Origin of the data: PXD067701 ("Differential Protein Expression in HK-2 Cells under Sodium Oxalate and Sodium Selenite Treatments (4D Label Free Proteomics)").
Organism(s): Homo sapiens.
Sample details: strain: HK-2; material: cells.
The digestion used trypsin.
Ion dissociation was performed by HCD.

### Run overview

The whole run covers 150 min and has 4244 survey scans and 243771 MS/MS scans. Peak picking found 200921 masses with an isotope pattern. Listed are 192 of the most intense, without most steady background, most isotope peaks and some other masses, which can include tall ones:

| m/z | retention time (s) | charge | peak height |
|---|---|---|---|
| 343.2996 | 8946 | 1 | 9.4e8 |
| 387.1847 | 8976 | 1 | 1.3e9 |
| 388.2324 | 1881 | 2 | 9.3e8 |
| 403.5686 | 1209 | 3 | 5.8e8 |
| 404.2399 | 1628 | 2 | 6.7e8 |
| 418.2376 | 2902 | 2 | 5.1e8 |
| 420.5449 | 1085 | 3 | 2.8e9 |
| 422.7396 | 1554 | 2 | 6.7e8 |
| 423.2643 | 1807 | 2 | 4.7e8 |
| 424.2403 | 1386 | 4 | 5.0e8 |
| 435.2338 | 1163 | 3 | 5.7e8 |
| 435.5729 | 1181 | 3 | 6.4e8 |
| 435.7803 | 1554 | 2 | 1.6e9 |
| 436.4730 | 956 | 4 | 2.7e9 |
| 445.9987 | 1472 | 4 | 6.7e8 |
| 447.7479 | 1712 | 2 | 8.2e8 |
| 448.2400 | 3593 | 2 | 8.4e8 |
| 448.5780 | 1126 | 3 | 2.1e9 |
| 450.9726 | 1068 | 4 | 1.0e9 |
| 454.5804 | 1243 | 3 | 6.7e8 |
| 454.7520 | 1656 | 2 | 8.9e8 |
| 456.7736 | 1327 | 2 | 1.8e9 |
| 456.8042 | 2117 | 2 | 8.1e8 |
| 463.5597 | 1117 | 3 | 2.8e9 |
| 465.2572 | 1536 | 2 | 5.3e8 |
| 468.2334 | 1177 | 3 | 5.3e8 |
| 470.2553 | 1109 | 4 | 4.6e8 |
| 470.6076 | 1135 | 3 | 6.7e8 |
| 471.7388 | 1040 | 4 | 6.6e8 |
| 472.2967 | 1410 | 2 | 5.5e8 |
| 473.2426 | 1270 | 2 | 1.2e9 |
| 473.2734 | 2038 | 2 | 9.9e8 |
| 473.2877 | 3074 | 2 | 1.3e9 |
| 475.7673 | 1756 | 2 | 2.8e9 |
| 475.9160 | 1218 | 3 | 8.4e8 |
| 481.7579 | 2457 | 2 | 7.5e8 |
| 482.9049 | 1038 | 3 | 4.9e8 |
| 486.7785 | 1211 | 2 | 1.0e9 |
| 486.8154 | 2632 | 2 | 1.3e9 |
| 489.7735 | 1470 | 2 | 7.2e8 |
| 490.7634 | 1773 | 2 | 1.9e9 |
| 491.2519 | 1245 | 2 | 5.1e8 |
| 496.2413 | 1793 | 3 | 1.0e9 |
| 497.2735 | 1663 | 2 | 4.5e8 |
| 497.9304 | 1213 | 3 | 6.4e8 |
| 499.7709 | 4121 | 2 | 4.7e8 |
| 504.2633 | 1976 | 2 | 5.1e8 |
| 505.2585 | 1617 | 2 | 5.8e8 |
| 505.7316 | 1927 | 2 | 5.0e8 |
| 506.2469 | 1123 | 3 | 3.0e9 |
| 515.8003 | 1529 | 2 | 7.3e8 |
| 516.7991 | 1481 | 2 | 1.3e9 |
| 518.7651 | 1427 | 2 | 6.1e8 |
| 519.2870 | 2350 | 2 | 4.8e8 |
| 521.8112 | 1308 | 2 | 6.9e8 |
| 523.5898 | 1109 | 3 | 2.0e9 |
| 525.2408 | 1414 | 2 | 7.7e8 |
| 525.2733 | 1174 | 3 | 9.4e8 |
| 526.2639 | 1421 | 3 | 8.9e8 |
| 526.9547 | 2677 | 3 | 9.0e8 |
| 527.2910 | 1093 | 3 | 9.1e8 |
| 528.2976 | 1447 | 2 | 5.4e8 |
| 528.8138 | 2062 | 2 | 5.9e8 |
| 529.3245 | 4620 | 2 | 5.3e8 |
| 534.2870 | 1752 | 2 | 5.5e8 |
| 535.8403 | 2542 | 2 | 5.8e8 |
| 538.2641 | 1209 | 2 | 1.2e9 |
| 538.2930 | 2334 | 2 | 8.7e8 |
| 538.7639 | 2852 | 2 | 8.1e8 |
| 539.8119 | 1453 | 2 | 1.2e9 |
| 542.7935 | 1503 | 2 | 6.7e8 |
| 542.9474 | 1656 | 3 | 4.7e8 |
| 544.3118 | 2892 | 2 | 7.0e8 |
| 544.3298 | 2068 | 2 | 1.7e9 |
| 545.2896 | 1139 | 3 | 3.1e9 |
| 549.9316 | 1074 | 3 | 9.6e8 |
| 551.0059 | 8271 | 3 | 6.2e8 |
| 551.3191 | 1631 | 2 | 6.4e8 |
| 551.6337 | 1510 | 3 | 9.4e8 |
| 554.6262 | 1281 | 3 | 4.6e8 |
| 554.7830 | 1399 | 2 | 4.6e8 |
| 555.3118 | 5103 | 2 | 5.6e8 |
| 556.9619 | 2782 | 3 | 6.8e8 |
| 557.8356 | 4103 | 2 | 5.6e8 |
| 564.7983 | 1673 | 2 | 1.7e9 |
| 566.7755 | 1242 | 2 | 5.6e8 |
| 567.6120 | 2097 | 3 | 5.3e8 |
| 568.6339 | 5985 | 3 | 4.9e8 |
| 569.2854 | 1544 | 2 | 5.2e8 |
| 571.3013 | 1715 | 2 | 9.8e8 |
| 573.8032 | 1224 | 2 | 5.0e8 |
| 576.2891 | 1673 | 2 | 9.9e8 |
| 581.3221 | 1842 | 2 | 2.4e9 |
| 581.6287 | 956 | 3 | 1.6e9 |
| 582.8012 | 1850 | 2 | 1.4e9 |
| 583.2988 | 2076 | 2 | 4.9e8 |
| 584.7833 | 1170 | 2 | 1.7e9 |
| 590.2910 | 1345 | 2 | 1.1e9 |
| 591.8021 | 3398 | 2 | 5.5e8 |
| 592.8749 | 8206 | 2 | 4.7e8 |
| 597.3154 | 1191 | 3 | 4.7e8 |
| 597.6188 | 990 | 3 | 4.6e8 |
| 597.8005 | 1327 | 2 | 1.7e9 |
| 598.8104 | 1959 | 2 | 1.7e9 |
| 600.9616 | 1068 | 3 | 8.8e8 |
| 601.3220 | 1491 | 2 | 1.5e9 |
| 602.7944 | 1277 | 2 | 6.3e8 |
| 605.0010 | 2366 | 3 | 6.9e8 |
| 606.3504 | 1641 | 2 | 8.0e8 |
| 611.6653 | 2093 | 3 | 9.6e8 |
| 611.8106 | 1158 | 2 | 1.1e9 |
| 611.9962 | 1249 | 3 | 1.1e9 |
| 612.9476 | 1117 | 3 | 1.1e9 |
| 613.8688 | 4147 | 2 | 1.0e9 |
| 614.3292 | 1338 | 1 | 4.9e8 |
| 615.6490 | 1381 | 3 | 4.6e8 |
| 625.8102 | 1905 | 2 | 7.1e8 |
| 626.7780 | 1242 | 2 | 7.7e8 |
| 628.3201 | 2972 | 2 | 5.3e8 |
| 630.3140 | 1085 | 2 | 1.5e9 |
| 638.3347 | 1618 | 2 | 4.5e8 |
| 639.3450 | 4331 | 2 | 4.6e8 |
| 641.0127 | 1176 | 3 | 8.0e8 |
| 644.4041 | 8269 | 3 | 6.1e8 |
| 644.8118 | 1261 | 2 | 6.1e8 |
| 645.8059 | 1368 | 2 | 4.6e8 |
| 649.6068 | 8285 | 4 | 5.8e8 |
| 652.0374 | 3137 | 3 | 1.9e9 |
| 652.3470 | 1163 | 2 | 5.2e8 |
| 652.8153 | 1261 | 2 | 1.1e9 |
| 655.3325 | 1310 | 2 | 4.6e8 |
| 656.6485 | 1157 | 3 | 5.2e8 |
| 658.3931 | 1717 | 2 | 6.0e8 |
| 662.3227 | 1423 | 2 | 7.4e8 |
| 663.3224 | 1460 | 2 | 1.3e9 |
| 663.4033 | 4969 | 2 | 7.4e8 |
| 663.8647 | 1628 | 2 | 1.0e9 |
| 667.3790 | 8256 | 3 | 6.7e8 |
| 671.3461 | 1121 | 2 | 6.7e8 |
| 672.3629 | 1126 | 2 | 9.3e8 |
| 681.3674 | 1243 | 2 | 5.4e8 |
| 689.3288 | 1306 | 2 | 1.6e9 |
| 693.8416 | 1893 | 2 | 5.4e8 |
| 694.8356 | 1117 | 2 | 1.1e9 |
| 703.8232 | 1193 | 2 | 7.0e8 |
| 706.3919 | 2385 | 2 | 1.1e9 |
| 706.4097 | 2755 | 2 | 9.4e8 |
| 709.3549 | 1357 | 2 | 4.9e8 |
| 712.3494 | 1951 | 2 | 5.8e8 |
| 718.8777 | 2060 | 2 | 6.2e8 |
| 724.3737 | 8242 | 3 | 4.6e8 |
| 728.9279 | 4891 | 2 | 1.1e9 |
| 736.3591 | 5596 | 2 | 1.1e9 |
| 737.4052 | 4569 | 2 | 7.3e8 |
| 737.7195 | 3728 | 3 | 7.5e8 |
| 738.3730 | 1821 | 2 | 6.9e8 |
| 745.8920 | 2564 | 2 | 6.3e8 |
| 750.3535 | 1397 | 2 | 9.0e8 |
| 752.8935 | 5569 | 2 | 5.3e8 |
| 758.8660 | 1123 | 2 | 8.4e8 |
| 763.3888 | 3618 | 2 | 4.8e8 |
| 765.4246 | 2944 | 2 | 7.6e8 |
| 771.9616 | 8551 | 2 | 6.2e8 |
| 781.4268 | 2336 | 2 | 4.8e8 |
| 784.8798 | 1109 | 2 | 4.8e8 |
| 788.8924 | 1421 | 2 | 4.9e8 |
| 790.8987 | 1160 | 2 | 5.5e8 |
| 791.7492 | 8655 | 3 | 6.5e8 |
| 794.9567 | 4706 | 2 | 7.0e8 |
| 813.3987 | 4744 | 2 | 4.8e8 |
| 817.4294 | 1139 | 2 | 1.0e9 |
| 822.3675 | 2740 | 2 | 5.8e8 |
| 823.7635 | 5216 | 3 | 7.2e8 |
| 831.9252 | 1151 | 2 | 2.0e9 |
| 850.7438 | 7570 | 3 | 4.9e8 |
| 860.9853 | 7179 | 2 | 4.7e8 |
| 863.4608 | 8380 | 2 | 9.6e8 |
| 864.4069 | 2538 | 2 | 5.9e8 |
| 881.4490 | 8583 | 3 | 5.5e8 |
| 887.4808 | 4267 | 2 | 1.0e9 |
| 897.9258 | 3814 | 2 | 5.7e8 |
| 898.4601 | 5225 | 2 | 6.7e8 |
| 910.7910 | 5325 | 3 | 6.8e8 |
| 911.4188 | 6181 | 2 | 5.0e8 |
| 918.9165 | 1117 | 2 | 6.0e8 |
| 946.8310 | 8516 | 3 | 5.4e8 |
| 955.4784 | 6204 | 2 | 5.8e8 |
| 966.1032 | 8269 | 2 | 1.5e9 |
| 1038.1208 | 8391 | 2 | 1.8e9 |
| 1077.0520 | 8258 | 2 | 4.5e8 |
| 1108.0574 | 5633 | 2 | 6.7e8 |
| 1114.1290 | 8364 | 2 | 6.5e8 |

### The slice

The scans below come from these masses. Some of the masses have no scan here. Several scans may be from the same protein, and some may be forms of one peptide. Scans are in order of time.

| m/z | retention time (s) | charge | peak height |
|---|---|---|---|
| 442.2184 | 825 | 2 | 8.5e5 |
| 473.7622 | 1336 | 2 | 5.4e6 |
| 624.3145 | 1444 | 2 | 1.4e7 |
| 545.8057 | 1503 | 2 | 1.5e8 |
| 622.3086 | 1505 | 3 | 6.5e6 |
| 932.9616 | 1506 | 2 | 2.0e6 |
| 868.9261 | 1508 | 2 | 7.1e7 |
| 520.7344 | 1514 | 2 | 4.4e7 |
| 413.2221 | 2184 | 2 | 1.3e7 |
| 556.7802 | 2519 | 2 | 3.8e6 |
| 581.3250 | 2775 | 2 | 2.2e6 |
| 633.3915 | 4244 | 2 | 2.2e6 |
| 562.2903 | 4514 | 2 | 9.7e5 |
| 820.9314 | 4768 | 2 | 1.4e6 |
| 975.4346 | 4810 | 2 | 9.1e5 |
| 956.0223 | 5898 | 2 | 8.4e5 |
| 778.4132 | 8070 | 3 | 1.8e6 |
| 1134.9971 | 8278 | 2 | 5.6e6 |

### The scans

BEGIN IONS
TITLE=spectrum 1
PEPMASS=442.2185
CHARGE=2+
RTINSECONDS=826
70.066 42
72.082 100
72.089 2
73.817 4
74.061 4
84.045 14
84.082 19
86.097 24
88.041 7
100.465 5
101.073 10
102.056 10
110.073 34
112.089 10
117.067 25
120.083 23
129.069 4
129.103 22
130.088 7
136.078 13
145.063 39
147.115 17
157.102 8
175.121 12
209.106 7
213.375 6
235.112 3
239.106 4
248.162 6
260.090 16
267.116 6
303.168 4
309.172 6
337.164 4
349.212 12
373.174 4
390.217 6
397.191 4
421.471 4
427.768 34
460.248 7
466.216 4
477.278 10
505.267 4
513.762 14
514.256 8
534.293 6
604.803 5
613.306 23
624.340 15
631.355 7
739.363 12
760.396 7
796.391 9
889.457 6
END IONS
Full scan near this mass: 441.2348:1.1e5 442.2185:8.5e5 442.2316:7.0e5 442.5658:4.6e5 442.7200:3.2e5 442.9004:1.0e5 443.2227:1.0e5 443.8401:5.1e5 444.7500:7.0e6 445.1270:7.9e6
Ion assignments:
mz,ion
74.061,imm. T
84.045,imm. Q-NH3
84.082,imm. K-NH3
88.041,imm. D
101.073,imm. Q
117.067,a2
120.083,imm. F
129.103,y1-H2O
130.088,y1-NH3
145.063,b2
147.115,y1
248.162,y2
260.090,b3
349.212,y3
460.248,y4-NH3
477.278,y4
624.340,y5
739.363,y6
796.391,y7
Possible peptides:
1. SGDFQTTK | 0.99

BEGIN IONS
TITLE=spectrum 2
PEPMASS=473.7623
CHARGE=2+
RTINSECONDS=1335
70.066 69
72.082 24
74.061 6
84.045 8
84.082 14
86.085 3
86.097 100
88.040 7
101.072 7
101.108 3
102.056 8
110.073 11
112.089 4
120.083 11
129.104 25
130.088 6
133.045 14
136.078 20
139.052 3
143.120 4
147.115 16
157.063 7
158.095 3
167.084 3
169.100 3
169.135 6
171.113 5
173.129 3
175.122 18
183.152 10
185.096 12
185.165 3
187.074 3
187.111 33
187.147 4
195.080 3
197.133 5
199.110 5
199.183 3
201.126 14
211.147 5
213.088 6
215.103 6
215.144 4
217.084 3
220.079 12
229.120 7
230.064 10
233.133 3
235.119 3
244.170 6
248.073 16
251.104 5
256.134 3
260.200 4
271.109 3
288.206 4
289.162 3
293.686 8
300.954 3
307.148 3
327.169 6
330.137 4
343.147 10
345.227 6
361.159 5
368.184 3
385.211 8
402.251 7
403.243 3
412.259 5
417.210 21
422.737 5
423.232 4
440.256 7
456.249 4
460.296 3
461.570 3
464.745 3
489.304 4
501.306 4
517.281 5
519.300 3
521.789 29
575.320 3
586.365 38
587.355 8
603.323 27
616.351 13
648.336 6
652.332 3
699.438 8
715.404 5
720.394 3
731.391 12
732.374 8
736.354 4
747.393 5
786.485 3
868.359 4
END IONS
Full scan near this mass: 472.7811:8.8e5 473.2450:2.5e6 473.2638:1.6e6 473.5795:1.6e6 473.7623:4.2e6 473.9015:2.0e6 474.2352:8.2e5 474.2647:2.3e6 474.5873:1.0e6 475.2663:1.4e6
Ion assignments:
mz,ion
70.066,imm. P
74.061,imm. T
84.082,imm. K-NH3
86.097,imm. L/I
101.108,imm. K
129.104,y1-H2O
130.088,y1-NH3
133.045,a1
147.115,y1
220.079,a2
230.064,b2-H2O
248.073,b2
256.134,int. PGT
260.200,y2
293.686,y6^2+
327.169,int. PGTA
343.147,b3-H2O
361.159,b3
440.256,int. PGTAL
489.304,y5
586.365,y6
786.485,y8
Possible peptides:
1. C(cam)SLPGTALK | 0.99

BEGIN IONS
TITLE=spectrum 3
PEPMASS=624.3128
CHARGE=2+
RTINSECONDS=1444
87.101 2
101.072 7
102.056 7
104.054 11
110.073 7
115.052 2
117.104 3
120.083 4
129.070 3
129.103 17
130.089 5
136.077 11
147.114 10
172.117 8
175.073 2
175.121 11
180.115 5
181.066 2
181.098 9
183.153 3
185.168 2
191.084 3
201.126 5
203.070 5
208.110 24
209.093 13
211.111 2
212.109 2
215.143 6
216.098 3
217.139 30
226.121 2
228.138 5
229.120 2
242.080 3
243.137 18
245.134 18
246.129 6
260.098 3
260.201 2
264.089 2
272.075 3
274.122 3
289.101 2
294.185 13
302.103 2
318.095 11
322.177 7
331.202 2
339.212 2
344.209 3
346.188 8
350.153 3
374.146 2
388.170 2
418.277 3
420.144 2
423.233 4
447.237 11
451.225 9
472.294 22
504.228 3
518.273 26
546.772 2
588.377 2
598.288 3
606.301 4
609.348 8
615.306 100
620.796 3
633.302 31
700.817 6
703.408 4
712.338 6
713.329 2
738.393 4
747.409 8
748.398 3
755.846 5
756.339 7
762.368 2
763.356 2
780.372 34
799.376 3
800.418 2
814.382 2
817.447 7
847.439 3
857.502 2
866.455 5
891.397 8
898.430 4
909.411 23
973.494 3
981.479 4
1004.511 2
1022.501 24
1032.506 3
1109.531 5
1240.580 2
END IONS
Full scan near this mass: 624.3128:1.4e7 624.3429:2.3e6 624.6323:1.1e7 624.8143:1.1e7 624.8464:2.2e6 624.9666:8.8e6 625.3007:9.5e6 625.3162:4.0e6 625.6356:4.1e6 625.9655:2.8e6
Ion assignments:
mz,ion
101.072,a1
102.056,imm. E
120.083,imm. F
175.121,y1
208.110,b2-H2O
209.093,b2-NH3
215.143,int. IE-CO
226.121,b2
243.137,int. IE
322.177,b3-NH3
346.188,y3
447.237,y4
451.225,b4-NH3
518.273,y5
598.288,b5-NH3
615.306,parent-H2O^2+
633.302,y6
712.338,b6-H2O
713.329,b6-NH3
762.368,y7-H2O
780.372,y7
891.397,y8-H2O
909.411,y8
1022.501,y9
Possible peptides:
1. QPIEFDATGNR | 0.99

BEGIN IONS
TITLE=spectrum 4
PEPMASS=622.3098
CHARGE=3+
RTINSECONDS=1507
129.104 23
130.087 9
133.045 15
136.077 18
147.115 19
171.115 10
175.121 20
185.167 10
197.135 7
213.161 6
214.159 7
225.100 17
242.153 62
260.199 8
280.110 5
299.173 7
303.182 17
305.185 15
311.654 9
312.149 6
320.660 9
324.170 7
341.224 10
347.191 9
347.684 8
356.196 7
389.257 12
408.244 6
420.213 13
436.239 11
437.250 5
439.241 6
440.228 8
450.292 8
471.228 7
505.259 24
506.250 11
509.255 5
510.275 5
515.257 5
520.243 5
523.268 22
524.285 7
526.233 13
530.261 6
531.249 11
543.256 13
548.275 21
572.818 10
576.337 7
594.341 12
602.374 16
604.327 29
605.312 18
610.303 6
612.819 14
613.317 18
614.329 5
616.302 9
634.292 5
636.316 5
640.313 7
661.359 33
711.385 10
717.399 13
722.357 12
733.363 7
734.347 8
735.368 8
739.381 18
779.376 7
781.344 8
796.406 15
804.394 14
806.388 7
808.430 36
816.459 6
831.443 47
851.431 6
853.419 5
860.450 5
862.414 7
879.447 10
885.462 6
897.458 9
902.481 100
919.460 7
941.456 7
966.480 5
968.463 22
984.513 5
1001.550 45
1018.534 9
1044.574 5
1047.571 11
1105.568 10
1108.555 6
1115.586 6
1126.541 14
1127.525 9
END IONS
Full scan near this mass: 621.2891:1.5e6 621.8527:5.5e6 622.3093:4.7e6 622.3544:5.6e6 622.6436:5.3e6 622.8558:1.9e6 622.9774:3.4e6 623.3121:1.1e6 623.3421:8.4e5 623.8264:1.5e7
Ion assignments:
mz,ion
129.104,y1-H2O
130.087,y1-NH3
133.045,imm. C(cam)
147.115,y1
305.185,y3
311.654,b5-H2O^2+
312.149,b5-NH3^2+
320.660,b5^2+
420.213,y4
440.228,b8-H2O^2+
520.243,b9-H2O^2+
526.233,b4-NH3
530.261,y5-H2O
531.249,y5-NH3
543.256,b4
548.275,y5
616.302,parent-H2O^3+
640.313,b5
661.359,y6
711.385,a6
722.357,b6-NH3
739.381,b6
779.376,b7-NH3
796.406,b7
808.430,y7
879.447,b8-H2O
897.458,b8
968.463,y8
1126.541,y10
Possible peptides:
1. QEREPVGTC(cam)FLQDGTK | 0.99

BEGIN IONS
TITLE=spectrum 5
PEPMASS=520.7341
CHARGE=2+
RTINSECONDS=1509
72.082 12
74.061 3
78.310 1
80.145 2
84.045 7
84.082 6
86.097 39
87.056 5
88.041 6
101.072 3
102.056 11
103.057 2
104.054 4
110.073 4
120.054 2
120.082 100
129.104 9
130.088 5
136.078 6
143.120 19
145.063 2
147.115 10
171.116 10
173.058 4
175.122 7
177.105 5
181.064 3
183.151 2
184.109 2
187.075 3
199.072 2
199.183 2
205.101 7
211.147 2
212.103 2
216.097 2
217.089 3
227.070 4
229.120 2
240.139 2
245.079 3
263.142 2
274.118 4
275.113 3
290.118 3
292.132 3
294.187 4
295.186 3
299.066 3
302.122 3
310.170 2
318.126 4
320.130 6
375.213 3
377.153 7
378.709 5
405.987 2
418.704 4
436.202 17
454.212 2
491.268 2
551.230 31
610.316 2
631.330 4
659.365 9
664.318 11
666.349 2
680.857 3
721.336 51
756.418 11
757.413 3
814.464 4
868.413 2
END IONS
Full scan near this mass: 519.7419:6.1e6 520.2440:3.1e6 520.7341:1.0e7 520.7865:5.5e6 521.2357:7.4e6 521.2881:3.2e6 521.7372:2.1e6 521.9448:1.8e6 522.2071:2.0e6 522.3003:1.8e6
Ion assignments:
mz,ion
74.061,imm. T
86.097,imm. L/I
88.041,a1
120.082,imm. F
143.120,int. GI-CO
145.063,a2
171.116,int. GI
173.058,b2
175.122,y1
177.105,int. GF-CO
205.101,int. GF
229.120,int. ID
292.132,a3
302.122,b3-H2O
318.126,y2-NH3
320.130,b3
377.153,b4
436.202,y3
454.212,y8-H2O^2+
551.230,y4
664.318,y5
721.336,y6
868.413,y7
Possible peptides:
1. DGFGIDTC(cam)R | 0.99

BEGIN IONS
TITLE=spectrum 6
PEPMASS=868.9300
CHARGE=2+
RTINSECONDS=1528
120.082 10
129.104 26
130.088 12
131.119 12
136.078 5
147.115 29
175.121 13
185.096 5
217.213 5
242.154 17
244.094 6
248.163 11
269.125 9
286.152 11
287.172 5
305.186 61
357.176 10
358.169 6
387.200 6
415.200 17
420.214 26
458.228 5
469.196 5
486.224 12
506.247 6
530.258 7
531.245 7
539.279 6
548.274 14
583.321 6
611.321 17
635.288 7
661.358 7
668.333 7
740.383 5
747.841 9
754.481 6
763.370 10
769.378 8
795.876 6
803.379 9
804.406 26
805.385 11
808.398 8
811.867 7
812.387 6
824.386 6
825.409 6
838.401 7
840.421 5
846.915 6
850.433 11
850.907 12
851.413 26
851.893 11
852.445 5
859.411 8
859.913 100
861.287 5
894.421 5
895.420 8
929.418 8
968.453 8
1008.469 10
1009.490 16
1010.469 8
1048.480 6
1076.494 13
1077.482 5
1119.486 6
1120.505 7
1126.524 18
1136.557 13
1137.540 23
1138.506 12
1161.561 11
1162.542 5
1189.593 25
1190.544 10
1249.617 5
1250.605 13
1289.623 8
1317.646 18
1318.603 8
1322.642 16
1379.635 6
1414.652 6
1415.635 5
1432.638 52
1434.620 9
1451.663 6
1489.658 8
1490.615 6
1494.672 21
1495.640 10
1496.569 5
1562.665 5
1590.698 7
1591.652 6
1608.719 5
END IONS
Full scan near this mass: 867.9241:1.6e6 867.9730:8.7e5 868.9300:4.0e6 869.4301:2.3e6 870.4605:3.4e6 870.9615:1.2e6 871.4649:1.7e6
Against scan 4, this peptide measures about 128.06 Da lighter. The peaks in common include scan 4's y1, y3, y4, y5, y6, y8 and y10. Moved by the same mass: that scan's b4 to 415.200 (b3 here), b6 to 611.321 (b5 here), b7 to 668.333 (b6 here), b8 to 769.378 (b7 here).
Ion assignments:
mz,ion
120.082,imm. F
129.104,y1-H2O
130.088,y1-NH3
147.115,y1
242.154,int. LQ
244.094,int. QD
248.163,y2
269.125,b2-NH3
286.152,b2
287.172,y3-H2O
305.186,y3
387.200,a3
415.200,b3
420.214,y4
530.258,y5-H2O
531.245,y5-NH3
548.274,y5
611.321,b5
661.358,y6
668.333,b6
769.378,b7
795.876,b14^2+
804.406,y14^2+
859.913,parent-H2O^2+
929.418,b8
968.453,y8
1076.494,b9
1126.524,y10
1189.593,b10
1317.646,b11
1322.642,y12
1414.652,b12-H2O
1415.635,b12-NH3
1432.638,b12
1451.663,y13
1489.658,b13
1590.698,b14
Possible peptides:
1. EREPVGTC(cam)FLQDGTK | 0.99

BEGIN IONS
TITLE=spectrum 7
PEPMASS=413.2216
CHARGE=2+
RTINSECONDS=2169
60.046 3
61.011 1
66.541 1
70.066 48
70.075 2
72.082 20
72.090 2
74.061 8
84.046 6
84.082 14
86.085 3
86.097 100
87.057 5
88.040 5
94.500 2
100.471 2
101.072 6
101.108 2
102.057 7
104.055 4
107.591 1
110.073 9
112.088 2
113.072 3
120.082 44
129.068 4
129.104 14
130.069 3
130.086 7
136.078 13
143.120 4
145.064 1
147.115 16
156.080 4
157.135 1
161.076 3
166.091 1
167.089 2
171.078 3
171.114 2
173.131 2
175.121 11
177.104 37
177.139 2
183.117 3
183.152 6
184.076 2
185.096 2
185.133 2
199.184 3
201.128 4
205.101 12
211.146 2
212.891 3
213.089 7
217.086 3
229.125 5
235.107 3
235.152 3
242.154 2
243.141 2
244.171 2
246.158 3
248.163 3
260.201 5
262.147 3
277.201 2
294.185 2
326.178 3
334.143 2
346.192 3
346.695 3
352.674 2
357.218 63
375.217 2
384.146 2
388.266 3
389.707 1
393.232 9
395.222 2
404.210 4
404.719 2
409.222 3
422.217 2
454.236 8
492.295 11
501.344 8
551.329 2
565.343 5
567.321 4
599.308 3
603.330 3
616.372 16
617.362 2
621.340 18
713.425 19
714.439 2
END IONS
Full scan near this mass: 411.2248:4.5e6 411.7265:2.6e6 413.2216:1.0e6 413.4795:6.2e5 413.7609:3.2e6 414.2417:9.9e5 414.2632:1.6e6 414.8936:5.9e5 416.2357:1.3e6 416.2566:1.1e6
Ion assignments:
mz,ion
72.082,imm. V
84.046,imm. E-H2O
102.057,imm. E
112.088,imm. R-NH3
120.082,imm. F
175.121,y1
177.104,a2
205.101,b2
246.158,y2
334.143,b3
375.217,y3-H2O
393.232,y3
404.210,parent-H2O^2+
492.295,y4
603.330,y5-H2O
621.340,y5
Possible peptides:
1. GFEVFAR | 0.75
2. anything else | 0.25

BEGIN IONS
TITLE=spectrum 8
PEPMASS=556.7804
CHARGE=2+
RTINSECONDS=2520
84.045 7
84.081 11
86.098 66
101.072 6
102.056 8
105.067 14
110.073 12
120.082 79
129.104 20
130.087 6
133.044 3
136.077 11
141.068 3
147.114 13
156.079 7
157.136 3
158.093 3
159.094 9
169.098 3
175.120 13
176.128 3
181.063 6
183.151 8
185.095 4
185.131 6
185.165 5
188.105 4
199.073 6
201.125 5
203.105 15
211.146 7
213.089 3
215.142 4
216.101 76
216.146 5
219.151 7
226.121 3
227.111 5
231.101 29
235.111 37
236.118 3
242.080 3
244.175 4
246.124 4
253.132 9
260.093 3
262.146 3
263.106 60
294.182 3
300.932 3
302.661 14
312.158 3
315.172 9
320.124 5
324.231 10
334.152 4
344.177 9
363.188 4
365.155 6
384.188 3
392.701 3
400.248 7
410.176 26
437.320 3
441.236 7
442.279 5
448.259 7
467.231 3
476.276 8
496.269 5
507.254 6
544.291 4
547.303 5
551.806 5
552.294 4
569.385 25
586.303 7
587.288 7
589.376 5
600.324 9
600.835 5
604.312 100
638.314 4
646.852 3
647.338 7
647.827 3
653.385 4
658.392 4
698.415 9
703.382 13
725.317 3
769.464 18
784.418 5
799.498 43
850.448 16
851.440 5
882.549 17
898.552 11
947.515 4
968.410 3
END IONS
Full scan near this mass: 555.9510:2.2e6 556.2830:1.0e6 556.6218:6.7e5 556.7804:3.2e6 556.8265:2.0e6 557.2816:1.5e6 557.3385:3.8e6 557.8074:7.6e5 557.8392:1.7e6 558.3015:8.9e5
Ion assignments:
mz,ion
120.082,imm. F
158.093,y1-NH3
175.120,y1
235.111,a2
263.106,b2
302.661,y6^2+
410.176,b3
507.254,y5
586.303,y6-H2O
587.288,y6-NH3
604.312,y6
703.382,y7
850.448,y8
Possible peptides:
1. DFFVPSASSR | 0.99

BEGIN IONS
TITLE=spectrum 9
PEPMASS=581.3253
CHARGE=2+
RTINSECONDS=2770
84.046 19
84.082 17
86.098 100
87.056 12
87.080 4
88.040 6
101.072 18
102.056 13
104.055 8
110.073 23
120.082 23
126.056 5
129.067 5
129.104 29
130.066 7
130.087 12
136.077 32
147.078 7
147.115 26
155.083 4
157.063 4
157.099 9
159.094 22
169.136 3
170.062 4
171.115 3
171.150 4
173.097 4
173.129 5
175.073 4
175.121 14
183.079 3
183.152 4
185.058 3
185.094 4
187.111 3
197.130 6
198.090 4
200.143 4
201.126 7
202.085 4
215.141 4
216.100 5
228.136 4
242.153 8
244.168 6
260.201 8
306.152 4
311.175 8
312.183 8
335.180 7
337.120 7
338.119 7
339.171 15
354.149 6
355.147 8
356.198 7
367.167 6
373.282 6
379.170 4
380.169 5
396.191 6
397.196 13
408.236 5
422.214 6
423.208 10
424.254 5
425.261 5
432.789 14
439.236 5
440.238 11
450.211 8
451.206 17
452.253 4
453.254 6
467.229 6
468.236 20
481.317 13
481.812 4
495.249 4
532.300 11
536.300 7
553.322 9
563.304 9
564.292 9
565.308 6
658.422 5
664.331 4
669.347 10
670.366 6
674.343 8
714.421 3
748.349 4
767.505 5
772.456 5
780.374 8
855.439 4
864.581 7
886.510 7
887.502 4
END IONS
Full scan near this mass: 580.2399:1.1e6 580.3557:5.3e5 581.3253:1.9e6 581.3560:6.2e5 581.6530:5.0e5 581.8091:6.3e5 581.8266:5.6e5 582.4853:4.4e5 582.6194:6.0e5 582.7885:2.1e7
Ion assignments:
mz,ion
84.082,imm. K-NH3
86.098,imm. L/I
87.056,imm. N
129.104,y1-H2O
130.087,y1-NH3
147.078,a2
147.115,y1
157.063,b2-H2O
159.094,imm. W
175.073,b2
260.201,y2
373.282,y3
658.422,y5
886.510,y7
Possible peptides:
1. SSTNNWVLIK | 0.75
2. anything else | 0.25

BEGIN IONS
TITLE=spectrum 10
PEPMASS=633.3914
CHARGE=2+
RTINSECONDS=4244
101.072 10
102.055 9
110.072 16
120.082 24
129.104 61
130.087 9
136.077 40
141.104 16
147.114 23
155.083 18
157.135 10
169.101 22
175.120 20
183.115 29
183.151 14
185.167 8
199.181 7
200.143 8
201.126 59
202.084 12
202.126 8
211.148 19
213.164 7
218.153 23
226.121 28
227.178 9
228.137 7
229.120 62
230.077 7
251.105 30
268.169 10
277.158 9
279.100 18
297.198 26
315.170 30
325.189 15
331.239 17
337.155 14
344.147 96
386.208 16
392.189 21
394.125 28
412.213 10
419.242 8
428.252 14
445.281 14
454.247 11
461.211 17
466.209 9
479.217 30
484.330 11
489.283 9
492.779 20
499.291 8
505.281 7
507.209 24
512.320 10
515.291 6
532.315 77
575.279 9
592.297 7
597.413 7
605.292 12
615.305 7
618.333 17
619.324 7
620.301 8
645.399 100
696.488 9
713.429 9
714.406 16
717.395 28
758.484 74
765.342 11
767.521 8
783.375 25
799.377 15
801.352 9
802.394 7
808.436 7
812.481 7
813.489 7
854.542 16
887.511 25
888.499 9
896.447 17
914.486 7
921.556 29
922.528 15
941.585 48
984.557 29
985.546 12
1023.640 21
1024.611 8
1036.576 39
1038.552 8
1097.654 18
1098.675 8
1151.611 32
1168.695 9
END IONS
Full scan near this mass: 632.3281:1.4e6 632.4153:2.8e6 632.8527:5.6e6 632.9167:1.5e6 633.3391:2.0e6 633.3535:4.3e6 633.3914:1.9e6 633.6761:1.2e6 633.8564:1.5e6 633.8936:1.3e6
Ion assignments:
mz,ion
141.104,a2
169.101,b2
175.120,y1
226.121,b3
325.189,b4
412.213,b5
484.330,y4
512.320,y10-NH3^2+
597.413,y5
696.488,y6
767.521,y7
854.542,y8
941.585,y9
1023.640,y10-NH3
1097.654,y11
1168.695,y12
Possible peptides:
1. PAGVSSAVIPVLR | 0.90

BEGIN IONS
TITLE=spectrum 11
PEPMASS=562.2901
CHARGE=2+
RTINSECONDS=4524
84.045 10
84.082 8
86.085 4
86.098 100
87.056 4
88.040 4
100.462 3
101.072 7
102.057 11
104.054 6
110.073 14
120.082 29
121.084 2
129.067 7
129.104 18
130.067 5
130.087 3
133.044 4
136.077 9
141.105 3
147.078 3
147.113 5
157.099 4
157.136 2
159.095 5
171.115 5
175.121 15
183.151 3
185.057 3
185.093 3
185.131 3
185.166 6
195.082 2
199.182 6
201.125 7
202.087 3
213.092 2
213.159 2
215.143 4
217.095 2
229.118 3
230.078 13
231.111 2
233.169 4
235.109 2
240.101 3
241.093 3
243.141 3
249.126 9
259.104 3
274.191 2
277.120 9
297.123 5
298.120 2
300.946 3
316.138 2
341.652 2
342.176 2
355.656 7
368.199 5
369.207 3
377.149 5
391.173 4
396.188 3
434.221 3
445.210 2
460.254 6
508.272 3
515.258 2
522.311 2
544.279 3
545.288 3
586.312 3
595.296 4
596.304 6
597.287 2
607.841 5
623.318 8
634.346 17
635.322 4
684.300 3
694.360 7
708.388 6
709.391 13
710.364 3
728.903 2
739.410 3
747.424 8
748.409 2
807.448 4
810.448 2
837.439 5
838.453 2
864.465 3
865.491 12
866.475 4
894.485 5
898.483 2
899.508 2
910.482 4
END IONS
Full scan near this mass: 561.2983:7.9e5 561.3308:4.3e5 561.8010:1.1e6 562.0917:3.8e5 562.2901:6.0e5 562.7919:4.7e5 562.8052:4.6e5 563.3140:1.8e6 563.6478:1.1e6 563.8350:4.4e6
Ion assignments:
mz,ion
86.098,imm. L/I
87.056,imm. N
88.040,a1
120.082,imm. F
121.084,imm. F M+1
133.044,imm. C(cam)
175.121,y1
202.087,a2
230.078,b2
274.191,y2
377.149,b3
634.346,y5
747.424,y6
894.485,y7
Possible peptides:
1. DNFISC(cam)LVR | 0.45
2. anything else | 0.55

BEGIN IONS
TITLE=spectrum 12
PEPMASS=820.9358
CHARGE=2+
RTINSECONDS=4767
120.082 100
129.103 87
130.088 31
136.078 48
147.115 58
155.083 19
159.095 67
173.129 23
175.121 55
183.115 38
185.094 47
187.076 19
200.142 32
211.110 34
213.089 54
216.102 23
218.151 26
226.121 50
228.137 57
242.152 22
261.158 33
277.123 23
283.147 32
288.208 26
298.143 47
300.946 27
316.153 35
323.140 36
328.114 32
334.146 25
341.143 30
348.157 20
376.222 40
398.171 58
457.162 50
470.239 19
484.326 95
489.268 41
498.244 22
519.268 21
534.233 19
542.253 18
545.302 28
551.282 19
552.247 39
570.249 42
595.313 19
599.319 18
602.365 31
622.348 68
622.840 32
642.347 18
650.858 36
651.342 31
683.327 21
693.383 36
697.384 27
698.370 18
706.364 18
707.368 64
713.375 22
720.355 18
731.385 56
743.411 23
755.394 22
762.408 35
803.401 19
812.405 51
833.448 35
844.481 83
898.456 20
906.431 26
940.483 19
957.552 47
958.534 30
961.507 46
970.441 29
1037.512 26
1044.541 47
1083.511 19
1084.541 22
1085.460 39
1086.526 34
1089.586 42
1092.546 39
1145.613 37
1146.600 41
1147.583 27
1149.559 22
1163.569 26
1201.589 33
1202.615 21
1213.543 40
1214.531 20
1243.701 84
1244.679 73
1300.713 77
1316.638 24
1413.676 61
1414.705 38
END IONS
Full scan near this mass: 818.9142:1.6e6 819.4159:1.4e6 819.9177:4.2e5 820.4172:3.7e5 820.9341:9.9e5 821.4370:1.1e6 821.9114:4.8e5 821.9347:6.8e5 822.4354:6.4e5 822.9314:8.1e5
Ion assignments:
mz,ion
120.082,imm. F
129.103,y1-H2O
130.088,y1-NH3
147.115,y1
185.094,a2
200.142,y2-H2O
213.089,b2
218.151,y2
323.140,b3-H2O
341.143,b3
348.157,int. EAF
376.222,y4
398.171,b4
534.233,b6-H2O
545.302,y11^2+
551.282,int. PGPGLE
552.247,b6
622.348,y6
642.347,y14-NH3^2+
650.858,y14^2+
693.383,y7
706.364,y15-NH3^2+
812.405,parent-NH3^2+
1089.586,y11
1146.600,y12
1300.713,y14
Possible peptides:
1. DPQGPGPGLEAFVSAAK | 0.90

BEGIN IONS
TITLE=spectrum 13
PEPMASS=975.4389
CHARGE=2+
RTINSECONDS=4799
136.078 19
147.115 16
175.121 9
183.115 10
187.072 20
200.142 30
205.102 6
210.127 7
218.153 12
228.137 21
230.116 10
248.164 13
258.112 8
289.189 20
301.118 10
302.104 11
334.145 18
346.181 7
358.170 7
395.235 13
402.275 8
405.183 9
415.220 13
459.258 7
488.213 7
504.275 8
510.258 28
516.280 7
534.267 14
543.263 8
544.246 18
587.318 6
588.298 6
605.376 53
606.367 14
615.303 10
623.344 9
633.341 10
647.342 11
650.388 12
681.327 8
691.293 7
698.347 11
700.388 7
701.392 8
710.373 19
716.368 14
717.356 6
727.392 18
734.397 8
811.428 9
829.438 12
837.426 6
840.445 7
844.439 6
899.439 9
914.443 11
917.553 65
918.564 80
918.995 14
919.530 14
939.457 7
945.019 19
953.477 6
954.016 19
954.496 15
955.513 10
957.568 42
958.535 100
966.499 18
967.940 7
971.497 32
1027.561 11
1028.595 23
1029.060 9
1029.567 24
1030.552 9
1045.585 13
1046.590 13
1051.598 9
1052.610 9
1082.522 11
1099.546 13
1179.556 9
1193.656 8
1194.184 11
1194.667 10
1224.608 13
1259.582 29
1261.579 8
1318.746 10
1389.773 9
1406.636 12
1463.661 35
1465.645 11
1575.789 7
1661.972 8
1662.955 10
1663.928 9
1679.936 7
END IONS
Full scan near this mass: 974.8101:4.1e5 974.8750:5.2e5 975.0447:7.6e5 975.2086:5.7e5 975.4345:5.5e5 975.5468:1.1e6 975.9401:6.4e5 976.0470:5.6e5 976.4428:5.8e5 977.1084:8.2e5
Ion assignments:
mz,ion
147.115,y1
187.072,b2
248.164,y2
302.104,b3
395.235,y3
510.258,y4
623.344,y5
710.373,y6
953.477,y9-H2O
971.497,y9
1082.522,y10-NH3
1099.546,y10
1259.582,y11
1406.636,y12
1463.661,y13
Possible peptides:
1. DADGQGFC(cam)QGGFSIDFTK | 0.99

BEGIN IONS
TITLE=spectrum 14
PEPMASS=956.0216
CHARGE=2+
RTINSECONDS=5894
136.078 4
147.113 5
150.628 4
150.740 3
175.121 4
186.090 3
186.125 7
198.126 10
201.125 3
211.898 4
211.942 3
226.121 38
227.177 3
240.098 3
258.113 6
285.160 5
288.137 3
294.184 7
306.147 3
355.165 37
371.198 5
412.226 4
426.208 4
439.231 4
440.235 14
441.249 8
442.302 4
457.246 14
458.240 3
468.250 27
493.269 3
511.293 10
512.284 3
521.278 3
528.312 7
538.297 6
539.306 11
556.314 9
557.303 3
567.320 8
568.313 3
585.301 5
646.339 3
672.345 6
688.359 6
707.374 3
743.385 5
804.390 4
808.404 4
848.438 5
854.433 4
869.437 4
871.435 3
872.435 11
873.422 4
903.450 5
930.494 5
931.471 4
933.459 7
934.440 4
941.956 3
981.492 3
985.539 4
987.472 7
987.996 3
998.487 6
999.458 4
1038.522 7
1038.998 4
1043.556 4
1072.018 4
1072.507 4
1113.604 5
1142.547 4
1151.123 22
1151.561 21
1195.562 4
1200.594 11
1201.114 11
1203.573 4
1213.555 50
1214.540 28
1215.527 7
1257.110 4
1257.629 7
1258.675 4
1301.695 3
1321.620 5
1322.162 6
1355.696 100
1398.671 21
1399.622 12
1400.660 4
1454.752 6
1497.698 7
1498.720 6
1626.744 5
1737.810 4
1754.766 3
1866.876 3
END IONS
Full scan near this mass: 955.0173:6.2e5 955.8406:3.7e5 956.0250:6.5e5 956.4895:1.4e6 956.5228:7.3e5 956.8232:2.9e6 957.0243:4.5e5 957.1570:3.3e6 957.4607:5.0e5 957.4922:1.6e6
Ion assignments: no assignments
Possible peptides: unidentified

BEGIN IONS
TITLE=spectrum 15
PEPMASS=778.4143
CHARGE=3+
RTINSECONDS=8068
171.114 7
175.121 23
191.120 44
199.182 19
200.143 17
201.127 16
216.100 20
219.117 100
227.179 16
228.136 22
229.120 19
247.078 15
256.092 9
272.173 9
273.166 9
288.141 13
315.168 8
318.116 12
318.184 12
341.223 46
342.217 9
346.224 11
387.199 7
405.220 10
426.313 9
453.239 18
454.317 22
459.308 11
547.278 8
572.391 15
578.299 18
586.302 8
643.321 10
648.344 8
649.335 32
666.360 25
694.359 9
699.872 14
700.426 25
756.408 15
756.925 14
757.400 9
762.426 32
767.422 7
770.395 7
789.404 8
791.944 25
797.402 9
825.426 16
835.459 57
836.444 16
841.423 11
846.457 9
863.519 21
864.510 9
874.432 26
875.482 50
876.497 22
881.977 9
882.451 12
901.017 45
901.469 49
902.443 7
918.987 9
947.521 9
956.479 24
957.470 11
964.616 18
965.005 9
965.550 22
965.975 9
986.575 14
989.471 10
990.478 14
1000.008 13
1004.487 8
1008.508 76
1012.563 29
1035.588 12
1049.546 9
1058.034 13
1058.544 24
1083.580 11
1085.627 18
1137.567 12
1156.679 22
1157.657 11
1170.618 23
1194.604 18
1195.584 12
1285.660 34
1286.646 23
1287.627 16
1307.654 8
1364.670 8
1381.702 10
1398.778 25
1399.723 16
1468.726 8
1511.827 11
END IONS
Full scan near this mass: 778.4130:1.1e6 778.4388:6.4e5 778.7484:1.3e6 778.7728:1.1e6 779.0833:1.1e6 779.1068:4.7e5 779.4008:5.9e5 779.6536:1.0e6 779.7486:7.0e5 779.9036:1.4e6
Ion assignments:
mz,ion
175.121,y1
191.120,a2
219.117,b2
315.168,int. VSQ
318.184,b3
387.199,b4-H2O
405.220,b4
578.299,y5
643.321,y12^2+
649.335,y6
699.872,y13^2+
756.408,y14^2+
762.426,y7
791.944,y15^2+
835.459,y16^2+
875.482,y8
956.479,b19-H2O^2+
965.005,y18^2+
1000.008,y19-NH3^2+
1008.508,y19^2+
1012.563,y9
1049.546,y20-NH3^2+
1058.034,y20^2+
1058.544,y20^2+ M+1
1083.580,y10
1170.618,y11
1285.660,y12
1381.702,y13-NH3
1511.827,y14
Possible peptides:
1. FAVSQMSALLDSAHLLASSTQR | 0.99

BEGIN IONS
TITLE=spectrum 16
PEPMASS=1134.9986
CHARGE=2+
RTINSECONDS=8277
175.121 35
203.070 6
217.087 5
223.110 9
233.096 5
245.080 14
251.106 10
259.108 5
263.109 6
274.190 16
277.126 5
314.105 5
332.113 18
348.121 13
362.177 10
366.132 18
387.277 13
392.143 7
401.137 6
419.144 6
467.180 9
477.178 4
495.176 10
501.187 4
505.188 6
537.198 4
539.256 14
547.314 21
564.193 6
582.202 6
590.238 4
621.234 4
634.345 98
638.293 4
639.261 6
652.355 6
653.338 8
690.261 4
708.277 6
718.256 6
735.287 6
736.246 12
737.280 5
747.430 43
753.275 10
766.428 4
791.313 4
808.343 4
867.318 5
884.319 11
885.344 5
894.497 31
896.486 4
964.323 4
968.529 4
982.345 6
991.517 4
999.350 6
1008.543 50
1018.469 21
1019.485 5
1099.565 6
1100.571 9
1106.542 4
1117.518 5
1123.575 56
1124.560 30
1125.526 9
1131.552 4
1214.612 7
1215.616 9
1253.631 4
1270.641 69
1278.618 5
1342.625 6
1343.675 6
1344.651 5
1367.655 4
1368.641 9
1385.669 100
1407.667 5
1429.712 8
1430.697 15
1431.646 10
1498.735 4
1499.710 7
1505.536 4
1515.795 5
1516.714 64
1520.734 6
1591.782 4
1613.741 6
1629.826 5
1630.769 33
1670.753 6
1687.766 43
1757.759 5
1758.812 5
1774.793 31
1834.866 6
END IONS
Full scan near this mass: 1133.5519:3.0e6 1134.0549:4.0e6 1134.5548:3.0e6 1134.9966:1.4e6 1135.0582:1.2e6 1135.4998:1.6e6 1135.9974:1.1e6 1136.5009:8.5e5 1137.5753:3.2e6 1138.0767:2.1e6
Ion assignments:
mz,ion
175.121,y1
203.070,int. SD
217.087,int. ES
223.110,a2
233.096,b2-H2O
245.080,int. DE
251.106,b2
259.108,int. SGN
274.190,y2
332.113,int. SDE
348.121,b3-H2O
366.132,b3
387.277,y3
419.144,int. SDES
467.180,a4
495.176,b4
547.314,y4
564.193,b5-H2O
582.202,b5
621.234,b6-H2O
634.345,y5
736.246,b7-NH3
747.430,y6
753.275,b7
884.319,b8
894.497,y7
991.517,y8-NH3
999.350,b9
1008.543,y8
1106.542,y9-NH3
1123.575,y9
1253.631,y10-NH3
1270.641,y10
1367.655,y11-H2O
1368.641,y11-NH3
1385.669,y11
1505.536,b13-NH3
1516.714,y12
1613.741,y13-NH3
1630.769,y13
1670.753,y14-NH3
1687.766,y14
1757.759,y15-NH3
1774.793,y15
Possible peptides:
1. YSDESGNMDFDNFISC(cam)LVR | 0.99

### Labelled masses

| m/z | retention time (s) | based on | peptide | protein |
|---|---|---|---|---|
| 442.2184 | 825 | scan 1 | SGDFQTTK | ITGAV |
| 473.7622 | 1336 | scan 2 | C(cam)SLPGTALK | ITGAV |
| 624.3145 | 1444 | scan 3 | QPIEFDATGNR | ITGAV |
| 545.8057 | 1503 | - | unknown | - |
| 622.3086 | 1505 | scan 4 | QEREPVGTC(cam)FLQDGTK | ITGAV |
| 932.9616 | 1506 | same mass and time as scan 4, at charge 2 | QEREPVGTC(cam)FLQDGTK | ITGAV |
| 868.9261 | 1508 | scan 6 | EREPVGTC(cam)FLQDGTK | ITGAV |
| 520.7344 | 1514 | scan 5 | DGFGIDTC(cam)R | CAPNS1 |
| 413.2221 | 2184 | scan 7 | GFEVFAR (uncertain) | ITGAV, if the peptide is right |
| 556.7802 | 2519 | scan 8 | DFFVPSASSR | ITGAV |
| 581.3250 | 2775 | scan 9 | SSTNNWVLIK (uncertain) | AP3D1, if the peptide is right |
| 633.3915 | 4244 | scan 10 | PAGVSSAVIPVLR | URB1 |
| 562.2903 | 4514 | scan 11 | DNFISC(cam)LVR (only a guess) | CAPNS1, if the peptide is right |
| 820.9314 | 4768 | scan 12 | DPQGPGPGLEAFVSAAK | URB1 |
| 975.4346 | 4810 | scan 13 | DADGQGFC(cam)QGGFSIDFTK | ITGAV |
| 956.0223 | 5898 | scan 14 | unknown | - |
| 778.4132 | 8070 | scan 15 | FAVSQMSALLDSAHLLASSTQR | AP3D1 |
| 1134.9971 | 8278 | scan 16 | YSDESGNMDFDNFISC(cam)LVR | CAPNS1 |

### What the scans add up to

- Scans 1, 2, 3, 4, 6, 8 and 13: 7 peptides of Integrin alpha-V (ITGAV, P06756). These scans cover residues 54-63, 98-108, 150-165, 178-195, 353-360 and 491-499 of its 1048 residues. Scan 7 may belong here too.
- Scans 5 and 16: 2 peptides of Calpain small subunit 1 (CAPNS1, P04632). These scans cover residues 137-145 and 217-235 of its 268 residues. Scan 11 may belong here too.
- Scans 10 and 12: 2 peptides of Nucleolar pre-ribosomal-associated protein 1 (URB1, O60287). These scans cover residues 41-57 and 1287-1299 of its 2271 residues.